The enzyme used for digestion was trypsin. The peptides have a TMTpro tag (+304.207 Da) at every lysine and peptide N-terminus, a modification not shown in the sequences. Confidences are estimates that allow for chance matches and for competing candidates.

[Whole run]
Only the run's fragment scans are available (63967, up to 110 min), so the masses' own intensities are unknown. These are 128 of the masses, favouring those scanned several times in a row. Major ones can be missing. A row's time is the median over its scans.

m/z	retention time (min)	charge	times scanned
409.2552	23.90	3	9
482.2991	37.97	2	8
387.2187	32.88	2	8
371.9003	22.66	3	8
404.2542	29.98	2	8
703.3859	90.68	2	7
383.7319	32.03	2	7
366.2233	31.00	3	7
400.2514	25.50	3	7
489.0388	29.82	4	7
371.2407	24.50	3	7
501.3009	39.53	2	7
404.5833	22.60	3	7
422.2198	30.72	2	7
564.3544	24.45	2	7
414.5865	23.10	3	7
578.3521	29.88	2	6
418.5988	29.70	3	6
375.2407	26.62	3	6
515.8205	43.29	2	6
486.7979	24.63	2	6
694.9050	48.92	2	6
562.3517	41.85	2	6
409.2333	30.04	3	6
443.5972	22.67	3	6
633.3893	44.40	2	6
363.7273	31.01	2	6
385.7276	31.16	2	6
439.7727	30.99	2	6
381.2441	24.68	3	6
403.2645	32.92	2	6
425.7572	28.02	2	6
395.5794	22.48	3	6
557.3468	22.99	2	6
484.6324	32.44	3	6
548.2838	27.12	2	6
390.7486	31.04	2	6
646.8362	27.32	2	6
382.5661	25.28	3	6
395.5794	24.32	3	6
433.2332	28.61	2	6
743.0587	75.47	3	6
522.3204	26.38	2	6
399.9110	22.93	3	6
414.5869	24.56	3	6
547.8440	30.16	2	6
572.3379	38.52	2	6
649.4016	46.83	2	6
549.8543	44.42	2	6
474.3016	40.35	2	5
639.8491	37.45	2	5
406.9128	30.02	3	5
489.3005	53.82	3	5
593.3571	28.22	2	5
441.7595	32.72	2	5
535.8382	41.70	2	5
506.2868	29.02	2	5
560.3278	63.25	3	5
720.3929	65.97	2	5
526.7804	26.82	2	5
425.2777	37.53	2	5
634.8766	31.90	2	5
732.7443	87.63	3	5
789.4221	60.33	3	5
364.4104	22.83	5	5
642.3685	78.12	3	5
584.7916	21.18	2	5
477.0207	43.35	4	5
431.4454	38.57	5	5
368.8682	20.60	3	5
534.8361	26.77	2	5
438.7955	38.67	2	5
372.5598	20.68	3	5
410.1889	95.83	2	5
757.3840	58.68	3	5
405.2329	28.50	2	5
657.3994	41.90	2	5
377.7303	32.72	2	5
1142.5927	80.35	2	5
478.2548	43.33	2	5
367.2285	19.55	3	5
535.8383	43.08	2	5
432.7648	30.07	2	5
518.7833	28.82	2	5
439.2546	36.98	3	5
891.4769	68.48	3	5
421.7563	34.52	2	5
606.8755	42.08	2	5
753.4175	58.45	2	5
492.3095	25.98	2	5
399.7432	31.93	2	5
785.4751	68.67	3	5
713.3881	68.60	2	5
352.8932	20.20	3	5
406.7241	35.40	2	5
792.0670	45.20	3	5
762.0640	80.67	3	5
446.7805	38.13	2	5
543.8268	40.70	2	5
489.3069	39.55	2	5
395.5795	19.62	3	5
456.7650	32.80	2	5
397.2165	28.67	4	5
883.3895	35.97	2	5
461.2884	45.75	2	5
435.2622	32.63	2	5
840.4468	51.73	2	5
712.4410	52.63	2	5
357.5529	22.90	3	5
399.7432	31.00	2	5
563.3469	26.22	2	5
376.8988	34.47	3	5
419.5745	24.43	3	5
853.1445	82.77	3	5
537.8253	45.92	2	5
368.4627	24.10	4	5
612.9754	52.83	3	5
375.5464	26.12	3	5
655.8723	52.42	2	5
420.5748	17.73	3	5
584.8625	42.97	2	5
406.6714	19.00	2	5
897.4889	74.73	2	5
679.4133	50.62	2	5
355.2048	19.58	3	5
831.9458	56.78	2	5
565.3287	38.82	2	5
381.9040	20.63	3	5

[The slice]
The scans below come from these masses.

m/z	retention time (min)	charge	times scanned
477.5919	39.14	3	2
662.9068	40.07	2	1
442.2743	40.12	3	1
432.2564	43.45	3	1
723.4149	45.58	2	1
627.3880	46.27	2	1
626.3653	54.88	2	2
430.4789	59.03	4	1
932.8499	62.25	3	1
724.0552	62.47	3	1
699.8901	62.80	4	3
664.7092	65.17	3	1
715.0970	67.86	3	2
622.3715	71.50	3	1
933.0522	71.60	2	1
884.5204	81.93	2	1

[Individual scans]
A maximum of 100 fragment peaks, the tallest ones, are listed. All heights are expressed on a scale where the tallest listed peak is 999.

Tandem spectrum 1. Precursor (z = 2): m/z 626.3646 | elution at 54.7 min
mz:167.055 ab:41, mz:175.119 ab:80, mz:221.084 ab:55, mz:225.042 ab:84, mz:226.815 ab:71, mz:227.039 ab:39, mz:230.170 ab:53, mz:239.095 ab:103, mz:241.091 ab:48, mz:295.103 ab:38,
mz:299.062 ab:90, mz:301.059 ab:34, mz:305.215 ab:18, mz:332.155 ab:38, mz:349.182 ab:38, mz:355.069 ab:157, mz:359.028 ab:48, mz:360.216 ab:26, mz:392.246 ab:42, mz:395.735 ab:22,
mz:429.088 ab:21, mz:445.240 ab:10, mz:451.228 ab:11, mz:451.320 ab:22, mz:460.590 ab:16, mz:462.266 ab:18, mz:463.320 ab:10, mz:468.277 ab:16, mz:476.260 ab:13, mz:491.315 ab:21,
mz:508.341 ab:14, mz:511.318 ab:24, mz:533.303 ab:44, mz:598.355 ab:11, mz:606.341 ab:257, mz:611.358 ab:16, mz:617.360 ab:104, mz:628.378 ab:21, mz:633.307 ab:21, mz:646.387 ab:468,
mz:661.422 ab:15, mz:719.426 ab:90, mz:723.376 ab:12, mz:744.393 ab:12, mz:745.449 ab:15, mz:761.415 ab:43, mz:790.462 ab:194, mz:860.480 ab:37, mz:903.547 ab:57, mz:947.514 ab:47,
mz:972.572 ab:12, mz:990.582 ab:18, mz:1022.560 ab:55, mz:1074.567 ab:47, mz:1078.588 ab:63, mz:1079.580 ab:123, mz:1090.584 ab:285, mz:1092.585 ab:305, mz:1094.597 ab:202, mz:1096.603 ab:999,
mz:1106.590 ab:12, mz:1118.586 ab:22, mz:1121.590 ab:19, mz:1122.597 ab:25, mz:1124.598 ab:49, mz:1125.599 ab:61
Top candidate: SVDIALSSR, near certain, 99%
Peaks accounted for: 175.12 is y1, 349.18 is y3, 462.27 is y4, 533.30 is y5, 646.39 is y6, 761.42 is y7, 860.48 is y8, 392.25 is b1, 491.32 is b2, 606.34 is b3, 719.43 is b4, 790.46 is b5, 903.55 is b6, 990.58 is b7, 332.16 is y3-NH3, 445.24 is y4-NH3, 628.38 is y6-H2O, 744.39 is y7-NH3, 972.57 is b7-H2O, 463.32 is a2, 617.36 is p-H2O++, 305.22 is cleaved tag

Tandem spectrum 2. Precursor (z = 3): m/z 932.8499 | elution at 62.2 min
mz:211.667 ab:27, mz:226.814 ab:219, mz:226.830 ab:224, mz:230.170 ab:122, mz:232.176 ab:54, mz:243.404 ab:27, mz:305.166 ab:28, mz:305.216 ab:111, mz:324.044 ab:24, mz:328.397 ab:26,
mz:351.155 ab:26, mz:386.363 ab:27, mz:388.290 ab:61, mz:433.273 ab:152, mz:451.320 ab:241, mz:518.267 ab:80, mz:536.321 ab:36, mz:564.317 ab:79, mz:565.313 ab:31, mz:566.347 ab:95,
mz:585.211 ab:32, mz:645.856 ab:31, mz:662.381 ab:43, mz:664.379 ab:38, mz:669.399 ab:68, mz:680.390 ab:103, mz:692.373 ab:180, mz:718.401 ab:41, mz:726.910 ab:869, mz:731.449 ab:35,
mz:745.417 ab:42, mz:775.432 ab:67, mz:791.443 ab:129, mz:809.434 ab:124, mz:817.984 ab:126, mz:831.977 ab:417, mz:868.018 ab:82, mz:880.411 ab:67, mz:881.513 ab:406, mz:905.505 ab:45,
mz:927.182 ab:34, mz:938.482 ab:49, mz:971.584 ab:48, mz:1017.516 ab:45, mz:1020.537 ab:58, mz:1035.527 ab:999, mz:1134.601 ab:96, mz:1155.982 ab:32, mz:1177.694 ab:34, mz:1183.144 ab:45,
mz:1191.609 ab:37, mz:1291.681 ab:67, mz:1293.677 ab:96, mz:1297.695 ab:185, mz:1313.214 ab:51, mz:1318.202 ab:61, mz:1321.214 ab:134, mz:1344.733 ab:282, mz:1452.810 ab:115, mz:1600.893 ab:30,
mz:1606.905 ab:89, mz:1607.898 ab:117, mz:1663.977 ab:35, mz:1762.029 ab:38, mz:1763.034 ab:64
Top candidate: QMQVGGKDPLVPEENDK, near certain, 99%
Peaks accounted for: 451.32 is y1, 566.35 is y2, 680.39 is y3, 809.43 is y4, 938.48 is y5, 1035.53 is y6, 518.27 is y6++, 1134.60 is y7, 1344.73 is y9, 433.27 is b1, 564.32 is b2, 692.37 is b3, 791.44 is b4, 669.40 is b7++, 1452.81 is b8, 726.91 is b8++, 775.43 is b9++, 831.98 is b10++, 1762.03 is b11, 881.51 is b11++, 662.38 is y3-H2O, 1017.52 is y6-H2O, 718.40 is b8-NH3++, 536.32 is a2, 664.38 is a3, 927.18 is p-NH3+++, 305.22 is cleaved tag, 1763.03 is b11 13C

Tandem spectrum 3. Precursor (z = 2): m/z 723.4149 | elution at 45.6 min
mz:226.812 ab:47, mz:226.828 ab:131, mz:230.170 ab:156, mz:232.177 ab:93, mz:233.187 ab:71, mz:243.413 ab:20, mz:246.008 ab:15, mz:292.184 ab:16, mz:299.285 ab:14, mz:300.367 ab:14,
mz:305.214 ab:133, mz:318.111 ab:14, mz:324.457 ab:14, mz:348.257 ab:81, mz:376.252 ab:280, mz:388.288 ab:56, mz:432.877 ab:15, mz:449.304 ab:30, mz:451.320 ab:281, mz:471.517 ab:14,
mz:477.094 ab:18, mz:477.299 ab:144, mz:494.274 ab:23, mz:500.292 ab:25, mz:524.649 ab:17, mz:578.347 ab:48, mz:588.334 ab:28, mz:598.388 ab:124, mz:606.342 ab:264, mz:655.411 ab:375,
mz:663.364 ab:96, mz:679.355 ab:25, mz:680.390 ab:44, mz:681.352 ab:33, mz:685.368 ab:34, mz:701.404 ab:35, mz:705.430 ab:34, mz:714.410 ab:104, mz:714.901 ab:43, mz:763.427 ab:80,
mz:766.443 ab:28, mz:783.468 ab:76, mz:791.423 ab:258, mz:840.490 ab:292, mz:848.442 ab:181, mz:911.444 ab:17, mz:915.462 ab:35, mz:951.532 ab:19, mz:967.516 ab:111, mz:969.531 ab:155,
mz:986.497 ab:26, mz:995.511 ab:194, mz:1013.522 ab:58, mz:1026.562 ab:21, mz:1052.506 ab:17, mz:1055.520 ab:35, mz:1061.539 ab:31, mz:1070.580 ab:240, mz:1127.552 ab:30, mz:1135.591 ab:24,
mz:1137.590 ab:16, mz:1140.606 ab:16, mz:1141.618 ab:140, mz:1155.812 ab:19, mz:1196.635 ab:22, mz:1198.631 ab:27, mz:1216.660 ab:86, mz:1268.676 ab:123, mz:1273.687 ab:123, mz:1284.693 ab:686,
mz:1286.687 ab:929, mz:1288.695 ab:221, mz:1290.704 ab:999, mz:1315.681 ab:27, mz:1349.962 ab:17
Top candidate: ATEGQGFK, near certain, 99%
Peaks accounted for: 451.32 is y1, 598.39 is y2, 655.41 is y3, 783.47 is y4, 840.49 is y5, 969.53 is y6, 1070.58 is y7, 376.25 is b1, 477.30 is b2, 606.34 is b3, 663.36 is b4, 791.42 is b5, 848.44 is b6, 995.51 is b7, 766.44 is y4-NH3, 588.33 is b3-H2O, 348.26 is a1, 449.30 is a2, 578.35 is a3, 763.43 is a5, 967.52 is a7, 714.41 is p-H2O++, 714.90 is p-NH3++, 305.21 is cleaved tag

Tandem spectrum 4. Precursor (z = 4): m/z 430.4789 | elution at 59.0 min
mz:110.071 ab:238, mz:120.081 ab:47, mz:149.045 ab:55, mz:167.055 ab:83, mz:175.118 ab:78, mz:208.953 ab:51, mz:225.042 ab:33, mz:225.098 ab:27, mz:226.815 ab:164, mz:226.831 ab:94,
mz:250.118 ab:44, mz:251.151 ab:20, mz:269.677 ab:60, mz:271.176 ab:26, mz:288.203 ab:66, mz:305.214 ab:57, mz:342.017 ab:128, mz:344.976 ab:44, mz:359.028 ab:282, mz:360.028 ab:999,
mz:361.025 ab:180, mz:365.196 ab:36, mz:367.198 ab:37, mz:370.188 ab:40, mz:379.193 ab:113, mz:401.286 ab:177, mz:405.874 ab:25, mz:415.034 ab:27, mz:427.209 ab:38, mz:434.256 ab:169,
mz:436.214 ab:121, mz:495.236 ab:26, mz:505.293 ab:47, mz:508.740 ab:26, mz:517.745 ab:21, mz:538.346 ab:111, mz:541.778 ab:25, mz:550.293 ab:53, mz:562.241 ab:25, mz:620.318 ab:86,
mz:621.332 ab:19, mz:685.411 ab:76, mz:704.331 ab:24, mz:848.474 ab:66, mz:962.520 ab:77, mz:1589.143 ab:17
Top candidate: EAN(+0.98)HNYFHLLR, near certain, 99%
Peaks accounted for: 175.12 is y1, 288.20 is y2, 401.29 is y3, 538.35 is y4, 269.68 is y4++, 685.41 is y5, 848.47 is y6, 962.52 is y7, 550.29 is y8++, 367.20 is y8+++, 434.26 is b1, 505.29 is b2, 620.32 is b3, 379.19 is b4++, 436.21 is b5++, 517.75 is b6++, 271.18 is y2-NH3, 541.78 is y8-NH3++, 370.19 is b4-H2O++, 427.21 is b5-H2O++, 508.74 is b6-H2O++, 251.15 is HL internal, 562.24 is HNYF internal, 110.07 is immonium H, 120.08 is immonium F, 305.21 is cleaved tag

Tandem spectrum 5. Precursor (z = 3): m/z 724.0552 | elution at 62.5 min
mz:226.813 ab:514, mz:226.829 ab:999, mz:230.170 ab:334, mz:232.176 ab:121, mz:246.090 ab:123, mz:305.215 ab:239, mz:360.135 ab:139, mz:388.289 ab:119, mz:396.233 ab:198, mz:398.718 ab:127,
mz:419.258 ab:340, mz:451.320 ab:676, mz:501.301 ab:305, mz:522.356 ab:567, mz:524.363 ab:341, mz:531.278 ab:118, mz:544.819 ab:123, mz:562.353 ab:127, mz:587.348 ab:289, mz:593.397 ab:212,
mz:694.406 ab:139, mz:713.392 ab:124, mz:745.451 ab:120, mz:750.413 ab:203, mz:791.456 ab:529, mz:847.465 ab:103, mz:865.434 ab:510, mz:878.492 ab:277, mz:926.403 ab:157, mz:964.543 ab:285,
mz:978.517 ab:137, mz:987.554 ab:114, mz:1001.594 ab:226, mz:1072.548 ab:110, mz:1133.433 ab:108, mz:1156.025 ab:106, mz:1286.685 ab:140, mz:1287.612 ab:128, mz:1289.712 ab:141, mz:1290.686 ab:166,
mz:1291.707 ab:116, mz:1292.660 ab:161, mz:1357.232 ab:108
Top candidate: NPAYDLTNVSPDQK, very likely, 90%
Peaks accounted for: 451.32 is y1, 694.41 is y3, 791.46 is y4, 396.23 is y4++, 878.49 is y5, 419.26 is b1, 587.35 is b3, 750.41 is b4, 865.43 is b5, 978.52 is b6, 562.35 is y2-NH3, 305.22 is cleaved tag

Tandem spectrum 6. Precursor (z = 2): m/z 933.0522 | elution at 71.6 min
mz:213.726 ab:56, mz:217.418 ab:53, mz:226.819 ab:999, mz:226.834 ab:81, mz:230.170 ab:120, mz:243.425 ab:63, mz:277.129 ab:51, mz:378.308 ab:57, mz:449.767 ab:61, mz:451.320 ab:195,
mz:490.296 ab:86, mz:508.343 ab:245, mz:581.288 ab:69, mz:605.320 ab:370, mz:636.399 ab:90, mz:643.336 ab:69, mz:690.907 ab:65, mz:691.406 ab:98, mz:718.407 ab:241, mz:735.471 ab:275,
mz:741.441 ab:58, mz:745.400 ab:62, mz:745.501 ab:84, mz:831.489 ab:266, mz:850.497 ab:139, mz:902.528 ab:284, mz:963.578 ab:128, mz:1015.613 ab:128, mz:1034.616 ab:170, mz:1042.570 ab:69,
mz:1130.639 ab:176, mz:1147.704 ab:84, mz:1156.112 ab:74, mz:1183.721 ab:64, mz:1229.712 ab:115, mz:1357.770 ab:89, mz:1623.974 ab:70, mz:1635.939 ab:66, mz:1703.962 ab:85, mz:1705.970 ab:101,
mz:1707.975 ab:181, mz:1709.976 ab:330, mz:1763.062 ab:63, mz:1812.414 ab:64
Top candidate: GQDIIALDVQGK, near certain, 99%
Peaks accounted for: 451.32 is y1, 508.34 is y2, 636.40 is y3, 735.47 is y4, 850.50 is y5, 963.58 is y6, 1034.62 is y7, 1147.70 is y8, 490.30 is b2, 605.32 is b3, 718.41 is b4, 831.49 is b5, 902.53 is b6, 1015.61 is b7, 1130.64 is b8, 1229.71 is b9, 1357.77 is b10

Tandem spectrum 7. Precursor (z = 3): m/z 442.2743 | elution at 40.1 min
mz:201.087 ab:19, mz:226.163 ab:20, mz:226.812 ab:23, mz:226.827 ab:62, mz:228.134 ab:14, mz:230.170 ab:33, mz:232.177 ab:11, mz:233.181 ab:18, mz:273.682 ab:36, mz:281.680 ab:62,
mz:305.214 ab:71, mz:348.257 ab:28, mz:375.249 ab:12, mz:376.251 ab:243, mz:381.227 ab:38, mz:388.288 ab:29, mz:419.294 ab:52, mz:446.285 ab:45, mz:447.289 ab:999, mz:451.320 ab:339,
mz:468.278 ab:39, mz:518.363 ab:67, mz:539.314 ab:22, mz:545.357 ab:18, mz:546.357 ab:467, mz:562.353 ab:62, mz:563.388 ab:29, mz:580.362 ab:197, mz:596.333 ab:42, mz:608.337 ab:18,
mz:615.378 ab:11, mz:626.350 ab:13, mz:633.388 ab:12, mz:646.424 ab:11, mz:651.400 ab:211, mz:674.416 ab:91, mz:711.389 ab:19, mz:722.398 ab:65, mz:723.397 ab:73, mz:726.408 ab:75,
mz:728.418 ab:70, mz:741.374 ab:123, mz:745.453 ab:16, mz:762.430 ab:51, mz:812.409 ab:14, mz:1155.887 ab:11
Top candidate: AAVQAEK, near certain, 99%
Peaks accounted for: 451.32 is y1, 226.16 is y1++, 580.36 is y2, 651.40 is y3, 376.25 is b1, 447.29 is b2, 546.36 is b3, 674.42 is b4, 745.45 is b5, 562.35 is y2-H2O, 281.68 is y2-H2O++, 633.39 is y3-H2O, 762.43 is y4-NH3, 381.23 is y4-H2O++, 348.26 is a1, 419.29 is a2, 518.36 is a3, 646.42 is a4, 201.09 is AE internal, 228.13 is VQ internal, 305.21 is cleaved tag

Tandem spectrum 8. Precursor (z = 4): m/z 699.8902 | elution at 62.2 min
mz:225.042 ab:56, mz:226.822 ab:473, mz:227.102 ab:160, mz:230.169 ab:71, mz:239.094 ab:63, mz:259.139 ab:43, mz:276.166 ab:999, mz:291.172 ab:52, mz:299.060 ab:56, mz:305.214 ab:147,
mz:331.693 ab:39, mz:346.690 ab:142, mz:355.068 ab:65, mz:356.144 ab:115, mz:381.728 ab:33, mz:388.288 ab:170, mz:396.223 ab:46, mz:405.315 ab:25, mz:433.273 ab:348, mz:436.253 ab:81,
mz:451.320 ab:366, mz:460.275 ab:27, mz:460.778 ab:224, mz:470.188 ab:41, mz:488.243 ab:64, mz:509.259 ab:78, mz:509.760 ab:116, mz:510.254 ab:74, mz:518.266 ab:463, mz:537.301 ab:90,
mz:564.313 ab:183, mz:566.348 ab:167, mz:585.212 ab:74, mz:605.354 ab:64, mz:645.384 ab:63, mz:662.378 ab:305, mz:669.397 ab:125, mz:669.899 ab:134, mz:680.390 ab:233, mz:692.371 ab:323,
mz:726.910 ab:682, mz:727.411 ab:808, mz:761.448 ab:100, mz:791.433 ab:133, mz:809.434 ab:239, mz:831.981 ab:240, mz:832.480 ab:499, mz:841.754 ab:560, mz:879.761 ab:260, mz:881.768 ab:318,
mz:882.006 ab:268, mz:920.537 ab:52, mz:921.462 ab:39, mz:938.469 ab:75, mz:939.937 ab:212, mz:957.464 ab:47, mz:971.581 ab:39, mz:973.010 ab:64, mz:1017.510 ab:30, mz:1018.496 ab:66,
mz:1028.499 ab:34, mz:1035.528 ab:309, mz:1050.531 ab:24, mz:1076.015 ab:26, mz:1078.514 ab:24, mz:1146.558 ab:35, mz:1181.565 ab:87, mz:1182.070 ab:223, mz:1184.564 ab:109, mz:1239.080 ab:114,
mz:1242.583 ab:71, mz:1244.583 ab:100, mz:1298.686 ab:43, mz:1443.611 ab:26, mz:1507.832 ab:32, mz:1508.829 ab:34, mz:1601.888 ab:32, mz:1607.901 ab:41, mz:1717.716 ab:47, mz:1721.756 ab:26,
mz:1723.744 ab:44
Same neutral mass as scan 2, in a different charge state and at about the same time. The peaks in common include scan 2's b10++, y1, y2, y3, y4, y5, y6 and y6++.
Top candidate: QMQVGGKDPLVPEENDK, near certain, 99%
Peaks accounted for: 451.32 is y1, 566.35 is y2, 680.39 is y3, 809.43 is y4, 938.47 is y5, 1035.53 is y6, 518.27 is y6++, 433.27 is b1, 564.31 is b2, 692.37 is b3, 791.43 is b4, 669.40 is b7++, 726.91 is b8++, 831.98 is b10++, 662.38 is y3-H2O, 331.69 is y3-H2O++, 1017.51 is y6-H2O, 1018.50 is y6-NH3, 509.26 is y6-H2O++, 356.14 is PEE internal, 470.19 is PEEN internal, 585.21 is PEEND internal, 605.35 is GKD internal, 305.21 is cleaved tag, 669.90 is b7++ 13C, 727.41 is b8++ 13C

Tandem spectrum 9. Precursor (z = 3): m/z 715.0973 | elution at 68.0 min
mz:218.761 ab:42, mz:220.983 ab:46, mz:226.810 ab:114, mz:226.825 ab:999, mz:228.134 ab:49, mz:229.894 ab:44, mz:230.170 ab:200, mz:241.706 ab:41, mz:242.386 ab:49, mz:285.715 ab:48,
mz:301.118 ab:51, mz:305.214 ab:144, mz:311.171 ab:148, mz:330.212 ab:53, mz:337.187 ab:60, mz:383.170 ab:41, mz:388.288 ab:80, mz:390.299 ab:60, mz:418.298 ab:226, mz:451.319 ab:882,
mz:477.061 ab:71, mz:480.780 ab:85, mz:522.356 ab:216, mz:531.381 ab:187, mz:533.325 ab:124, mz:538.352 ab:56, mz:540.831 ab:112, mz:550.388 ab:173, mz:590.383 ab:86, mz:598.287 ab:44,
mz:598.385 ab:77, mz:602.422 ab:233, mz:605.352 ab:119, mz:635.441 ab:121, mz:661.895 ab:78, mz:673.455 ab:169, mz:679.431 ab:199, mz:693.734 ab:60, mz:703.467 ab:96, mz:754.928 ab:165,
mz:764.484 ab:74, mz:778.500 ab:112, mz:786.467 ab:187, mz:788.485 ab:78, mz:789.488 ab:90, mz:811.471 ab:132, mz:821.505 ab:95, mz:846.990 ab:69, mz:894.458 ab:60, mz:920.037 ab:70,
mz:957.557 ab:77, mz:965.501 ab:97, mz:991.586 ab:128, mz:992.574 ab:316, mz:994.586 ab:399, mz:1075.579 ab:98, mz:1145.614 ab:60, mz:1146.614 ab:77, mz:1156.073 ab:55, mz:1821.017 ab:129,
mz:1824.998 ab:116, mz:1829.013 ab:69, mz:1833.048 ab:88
Top candidate: LDKDELGEIAK, near certain, 99%
Peaks accounted for: 451.32 is y1, 522.36 is y2, 635.44 is y3, 764.48 is y4, 821.51 is y5, 418.30 is b1, 533.33 is b2, 540.83 is b4++, 605.35 is b5++, 661.90 is b6++, 754.93 is b8++, 811.47 is b9++, 846.99 is b10++, 390.30 is a1, 305.21 is cleaved tag

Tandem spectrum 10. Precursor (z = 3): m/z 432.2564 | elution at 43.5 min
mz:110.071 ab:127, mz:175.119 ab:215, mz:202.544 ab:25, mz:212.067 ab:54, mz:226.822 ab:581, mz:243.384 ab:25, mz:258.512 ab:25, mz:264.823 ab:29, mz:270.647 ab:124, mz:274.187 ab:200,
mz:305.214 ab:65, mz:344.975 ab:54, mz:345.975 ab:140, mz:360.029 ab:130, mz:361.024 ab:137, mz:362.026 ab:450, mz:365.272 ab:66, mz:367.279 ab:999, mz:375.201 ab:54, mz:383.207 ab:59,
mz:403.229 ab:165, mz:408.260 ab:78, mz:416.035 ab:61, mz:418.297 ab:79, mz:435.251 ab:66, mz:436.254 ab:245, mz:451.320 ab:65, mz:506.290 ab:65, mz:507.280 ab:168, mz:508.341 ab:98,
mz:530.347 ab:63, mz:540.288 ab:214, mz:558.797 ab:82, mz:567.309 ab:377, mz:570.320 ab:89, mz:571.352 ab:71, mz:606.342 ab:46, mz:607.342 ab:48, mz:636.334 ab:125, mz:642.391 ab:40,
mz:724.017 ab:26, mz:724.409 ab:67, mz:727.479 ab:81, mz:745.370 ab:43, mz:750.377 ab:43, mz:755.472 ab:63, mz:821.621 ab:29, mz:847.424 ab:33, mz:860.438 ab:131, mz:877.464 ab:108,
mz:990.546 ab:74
Top candidate: IH(+15.99)AIHEVR, very likely, 90%
Peaks accounted for: 175.12 is y1, 274.19 is y2, 403.23 is y3, 540.29 is y4, 270.65 is y4++, 724.41 is y6, 877.46 is y7, 418.30 is b1, 571.35 is b2, 642.39 is b3, 755.47 is b4, 860.44 is y7-NH3, 727.48 is a4, 110.07 is immonium H, 305.21 is cleaved tag

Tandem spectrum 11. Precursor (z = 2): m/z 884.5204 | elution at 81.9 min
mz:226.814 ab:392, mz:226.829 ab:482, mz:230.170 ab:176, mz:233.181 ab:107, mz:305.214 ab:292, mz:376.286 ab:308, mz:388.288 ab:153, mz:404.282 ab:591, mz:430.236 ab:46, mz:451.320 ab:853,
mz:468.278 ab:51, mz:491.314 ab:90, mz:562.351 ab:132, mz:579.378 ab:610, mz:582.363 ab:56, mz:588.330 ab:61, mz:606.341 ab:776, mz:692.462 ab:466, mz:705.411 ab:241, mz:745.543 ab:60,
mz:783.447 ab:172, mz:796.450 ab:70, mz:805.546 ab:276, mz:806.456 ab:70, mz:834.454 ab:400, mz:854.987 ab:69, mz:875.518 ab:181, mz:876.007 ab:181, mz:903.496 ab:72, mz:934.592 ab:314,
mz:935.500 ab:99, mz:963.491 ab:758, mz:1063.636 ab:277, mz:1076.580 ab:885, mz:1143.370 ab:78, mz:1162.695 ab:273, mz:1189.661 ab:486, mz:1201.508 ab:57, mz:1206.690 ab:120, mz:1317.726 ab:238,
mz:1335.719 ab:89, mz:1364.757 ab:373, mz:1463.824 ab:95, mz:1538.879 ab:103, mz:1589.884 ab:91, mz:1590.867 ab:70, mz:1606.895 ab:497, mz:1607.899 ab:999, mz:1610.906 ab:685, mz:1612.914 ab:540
Top candidate: VSDVEELLQK, near certain, 99%
Peaks accounted for: 451.32 is y1, 579.38 is y2, 692.46 is y3, 805.55 is y4, 934.59 is y5, 1063.64 is y6, 1162.70 is y7, 1364.76 is y9, 404.28 is b1, 491.31 is b2, 606.34 is b3, 705.41 is b4, 834.45 is b5, 963.49 is b6, 1076.58 is b7, 1189.66 is b8, 1317.73 is b9, 562.35 is y2-NH3, 588.33 is b3-H2O, 376.29 is a1, 806.46 is a5, 935.50 is a6, 875.52 is p-H2O++, 876.01 is p-NH3++, 305.21 is cleaved tag

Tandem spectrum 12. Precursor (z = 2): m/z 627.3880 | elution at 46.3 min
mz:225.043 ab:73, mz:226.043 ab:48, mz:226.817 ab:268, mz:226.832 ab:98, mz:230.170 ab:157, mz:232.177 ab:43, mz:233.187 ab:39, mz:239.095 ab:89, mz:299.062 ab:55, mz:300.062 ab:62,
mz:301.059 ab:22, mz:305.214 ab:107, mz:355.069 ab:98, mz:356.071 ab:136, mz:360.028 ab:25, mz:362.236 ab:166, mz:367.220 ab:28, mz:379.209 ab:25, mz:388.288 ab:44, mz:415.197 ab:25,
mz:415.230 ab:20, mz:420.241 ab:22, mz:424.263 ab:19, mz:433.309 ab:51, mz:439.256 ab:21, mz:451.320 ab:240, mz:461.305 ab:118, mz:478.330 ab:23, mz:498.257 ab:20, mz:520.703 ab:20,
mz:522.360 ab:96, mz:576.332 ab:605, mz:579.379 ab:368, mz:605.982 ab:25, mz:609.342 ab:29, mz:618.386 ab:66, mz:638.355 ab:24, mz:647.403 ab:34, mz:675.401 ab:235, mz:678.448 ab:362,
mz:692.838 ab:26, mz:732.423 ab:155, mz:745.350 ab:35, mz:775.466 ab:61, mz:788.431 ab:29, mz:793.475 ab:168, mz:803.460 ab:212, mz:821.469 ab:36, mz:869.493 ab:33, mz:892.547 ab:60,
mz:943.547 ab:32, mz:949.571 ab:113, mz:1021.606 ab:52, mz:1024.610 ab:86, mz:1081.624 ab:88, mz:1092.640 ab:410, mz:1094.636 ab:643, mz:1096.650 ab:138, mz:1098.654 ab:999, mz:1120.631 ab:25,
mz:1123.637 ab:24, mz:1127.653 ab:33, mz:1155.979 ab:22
Top candidate: GVDVGAK, near certain, 99%
Peaks accounted for: 451.32 is y1, 522.36 is y2, 579.38 is y3, 678.45 is y4, 793.48 is y5, 892.55 is y6, 362.24 is b1, 461.31 is b2, 576.33 is b3, 675.40 is b4, 732.42 is b5, 803.46 is b6, 775.47 is y5-H2O, 433.31 is a2, 647.40 is a4, 618.39 is p-H2O++, 305.21 is cleaved tag

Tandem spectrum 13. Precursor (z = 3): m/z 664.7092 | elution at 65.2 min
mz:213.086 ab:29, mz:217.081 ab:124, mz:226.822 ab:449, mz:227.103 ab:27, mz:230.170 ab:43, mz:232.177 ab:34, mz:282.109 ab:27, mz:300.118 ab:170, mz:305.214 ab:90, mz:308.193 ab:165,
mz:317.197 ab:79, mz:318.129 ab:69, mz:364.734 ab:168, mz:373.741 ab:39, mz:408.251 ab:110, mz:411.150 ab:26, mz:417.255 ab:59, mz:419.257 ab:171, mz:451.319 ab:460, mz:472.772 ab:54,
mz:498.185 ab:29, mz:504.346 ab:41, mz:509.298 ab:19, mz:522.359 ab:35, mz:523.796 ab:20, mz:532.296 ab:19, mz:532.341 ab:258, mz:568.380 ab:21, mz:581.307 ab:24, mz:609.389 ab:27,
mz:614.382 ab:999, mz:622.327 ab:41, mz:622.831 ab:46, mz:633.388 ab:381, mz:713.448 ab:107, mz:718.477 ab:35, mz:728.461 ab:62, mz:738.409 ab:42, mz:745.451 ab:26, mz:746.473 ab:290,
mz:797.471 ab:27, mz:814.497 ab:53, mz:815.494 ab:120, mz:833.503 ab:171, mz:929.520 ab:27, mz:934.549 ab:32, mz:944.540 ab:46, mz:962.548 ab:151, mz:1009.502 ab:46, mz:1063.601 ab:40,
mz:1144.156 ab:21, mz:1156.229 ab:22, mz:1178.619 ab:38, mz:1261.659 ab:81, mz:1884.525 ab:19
Top candidate: NITLSETDTVYK, near certain, 99%
Peaks accounted for: 451.32 is y1, 614.38 is y2, 713.45 is y3, 814.50 is y4, 929.52 is y5, 419.26 is b1, 532.34 is b2, 633.39 is b3, 746.47 is b4, 833.50 is b5, 962.55 is b6, 1063.60 is b7, 1178.62 is b8, 797.47 is y4-NH3, 728.46 is b4-H2O, 815.49 is b5-H2O, 944.54 is b6-H2O, 1261.66 is b9-H2O, 504.35 is a2, 718.48 is a4, 934.55 is a6, 217.08 is SE internal, 300.12 is SET-H2O internal, 318.13 is SET internal, 305.21 is cleaved tag

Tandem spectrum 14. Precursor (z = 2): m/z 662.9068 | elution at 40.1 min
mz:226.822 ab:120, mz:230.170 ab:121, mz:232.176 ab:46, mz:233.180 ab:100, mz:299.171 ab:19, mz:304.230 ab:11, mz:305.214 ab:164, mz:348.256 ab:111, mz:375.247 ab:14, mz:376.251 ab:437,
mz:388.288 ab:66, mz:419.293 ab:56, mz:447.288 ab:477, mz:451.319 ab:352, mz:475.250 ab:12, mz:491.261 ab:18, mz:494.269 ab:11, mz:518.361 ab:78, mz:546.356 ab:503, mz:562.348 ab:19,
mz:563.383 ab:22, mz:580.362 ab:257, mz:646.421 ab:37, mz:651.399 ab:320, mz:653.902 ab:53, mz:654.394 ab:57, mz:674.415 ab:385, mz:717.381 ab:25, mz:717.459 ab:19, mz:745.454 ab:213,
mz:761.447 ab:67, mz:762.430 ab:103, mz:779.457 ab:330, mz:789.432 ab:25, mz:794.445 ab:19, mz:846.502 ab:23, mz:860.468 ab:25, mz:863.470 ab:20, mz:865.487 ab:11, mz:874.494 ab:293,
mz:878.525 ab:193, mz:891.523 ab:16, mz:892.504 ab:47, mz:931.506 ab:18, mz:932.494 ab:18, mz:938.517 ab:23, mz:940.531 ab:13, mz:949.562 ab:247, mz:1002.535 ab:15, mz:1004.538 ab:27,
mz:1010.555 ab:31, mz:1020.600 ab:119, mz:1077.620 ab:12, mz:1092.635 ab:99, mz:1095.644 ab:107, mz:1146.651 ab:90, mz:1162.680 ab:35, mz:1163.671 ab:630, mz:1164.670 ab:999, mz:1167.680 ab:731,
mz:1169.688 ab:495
The same neutral mass as scan 7, in a different charge state and at about the same time. The peaks in common include scan 7's b1, b2, b3, b4, b5, y1, y2 and y3.
Top candidate: AAVQAEK, near certain, 99%
Peaks accounted for: 451.32 is y1, 580.36 is y2, 651.40 is y3, 779.46 is y4, 878.53 is y5, 949.56 is y6, 376.25 is b1, 447.29 is b2, 546.36 is b3, 674.42 is b4, 745.45 is b5, 874.49 is b6, 562.35 is y2-H2O, 761.45 is y4-H2O, 762.43 is y4-NH3, 348.26 is a1, 419.29 is a2, 518.36 is a3, 646.42 is a4, 717.46 is a5, 846.50 is a6, 653.90 is p-H2O++, 654.39 is p-NH3++, 299.17 is AVQ internal, 305.21 is cleaved tag

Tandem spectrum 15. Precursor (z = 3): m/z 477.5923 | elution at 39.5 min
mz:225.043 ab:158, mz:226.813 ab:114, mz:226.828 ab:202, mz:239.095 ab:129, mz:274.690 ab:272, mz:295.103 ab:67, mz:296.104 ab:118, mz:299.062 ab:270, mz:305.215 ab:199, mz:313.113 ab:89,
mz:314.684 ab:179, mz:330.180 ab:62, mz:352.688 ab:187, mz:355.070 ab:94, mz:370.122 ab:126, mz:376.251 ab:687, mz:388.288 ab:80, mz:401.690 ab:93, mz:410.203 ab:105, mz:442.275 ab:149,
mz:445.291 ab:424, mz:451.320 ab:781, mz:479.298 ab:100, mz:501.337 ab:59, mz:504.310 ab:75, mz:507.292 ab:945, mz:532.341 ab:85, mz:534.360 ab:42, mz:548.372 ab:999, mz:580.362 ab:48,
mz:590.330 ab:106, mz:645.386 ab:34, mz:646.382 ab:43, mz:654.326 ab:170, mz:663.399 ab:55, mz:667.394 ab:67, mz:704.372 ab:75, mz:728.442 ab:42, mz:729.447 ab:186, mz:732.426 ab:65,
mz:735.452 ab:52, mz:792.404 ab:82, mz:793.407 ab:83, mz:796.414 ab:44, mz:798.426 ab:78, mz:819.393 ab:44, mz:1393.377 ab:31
Top candidate: AMM(+15.99)NDPK, near certain, 99%
Peaks accounted for: 451.32 is y1, 548.37 is y2, 274.69 is y2++, 663.40 is y3, 376.25 is b1, 507.29 is b2, 654.33 is b3, 645.39 is y3-H2O, 590.33 is b3-CH4SO, 704.37 is b4-CH4SO, 819.39 is b5-CH4SO, 479.30 is a2, 305.22 is cleaved tag

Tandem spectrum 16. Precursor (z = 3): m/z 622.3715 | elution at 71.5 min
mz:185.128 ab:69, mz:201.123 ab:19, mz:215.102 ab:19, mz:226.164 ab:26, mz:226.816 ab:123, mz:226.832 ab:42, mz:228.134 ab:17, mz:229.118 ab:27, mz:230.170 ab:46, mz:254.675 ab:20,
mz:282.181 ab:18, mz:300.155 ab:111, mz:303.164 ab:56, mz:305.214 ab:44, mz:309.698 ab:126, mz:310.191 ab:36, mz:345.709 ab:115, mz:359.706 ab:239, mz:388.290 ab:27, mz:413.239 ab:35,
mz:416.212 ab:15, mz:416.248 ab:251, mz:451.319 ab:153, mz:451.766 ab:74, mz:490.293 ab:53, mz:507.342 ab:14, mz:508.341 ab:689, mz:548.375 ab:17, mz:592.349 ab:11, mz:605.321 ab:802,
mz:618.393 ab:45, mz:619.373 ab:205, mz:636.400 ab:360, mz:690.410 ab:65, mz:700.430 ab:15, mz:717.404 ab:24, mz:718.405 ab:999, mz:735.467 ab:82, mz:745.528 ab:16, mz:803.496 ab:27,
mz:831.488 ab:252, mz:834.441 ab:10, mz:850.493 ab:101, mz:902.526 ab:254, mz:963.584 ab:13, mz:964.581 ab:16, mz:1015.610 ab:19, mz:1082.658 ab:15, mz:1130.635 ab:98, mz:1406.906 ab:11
The same neutral mass as scan 6, at another charge and at about the same time. Shared peaks include scan 6's b7, b8, y1, y2, y3, y4, y5 and y6.
Top candidate: GQDIIALDVQGK, near certain, 99%
Peaks accounted for: 451.32 is y1, 226.16 is y1++, 508.34 is y2, 254.68 is y2++, 636.40 is y3, 735.47 is y4, 850.49 is y5, 963.58 is y6, 490.29 is b2, 605.32 is b3, 718.41 is b4, 831.49 is b5, 902.53 is b6, 1015.61 is b7, 1130.64 is b8, 618.39 is y3-H2O, 619.37 is y3-NH3, 310.19 is y3-NH3++, 690.41 is a4, 803.50 is a5, 185.13 is IA internal, 201.12 is DI-CO internal, 215.10 is DV internal, 228.13 is VQ internal, 229.12 is DI internal, 300.16 is ALD internal, 413.24 is DIIA internal, 305.21 is cleaved tag

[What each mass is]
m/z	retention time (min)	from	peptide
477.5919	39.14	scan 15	AMM(+15.99)NDPK
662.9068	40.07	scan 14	AAVQAEK
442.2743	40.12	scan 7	AAVQAEK
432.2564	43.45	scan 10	IH(+15.99)AIHEVR
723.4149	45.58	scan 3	ATEGQGFK
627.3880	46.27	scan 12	GVDVGAK
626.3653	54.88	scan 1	SVDIALSSR
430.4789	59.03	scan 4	EAN(+0.98)HNYFHLLR
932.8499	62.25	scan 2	QMQVGGKDPLVPEENDK
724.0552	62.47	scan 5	NPAYDLTNVSPDQK
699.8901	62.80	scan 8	QMQVGGKDPLVPEENDK
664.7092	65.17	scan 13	NITLSETDTVYK
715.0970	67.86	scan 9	LDKDELGEIAK
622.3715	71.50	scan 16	GQDIIALDVQGK
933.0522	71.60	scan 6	GQDIIALDVQGK
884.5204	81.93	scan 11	VSDVEELLQK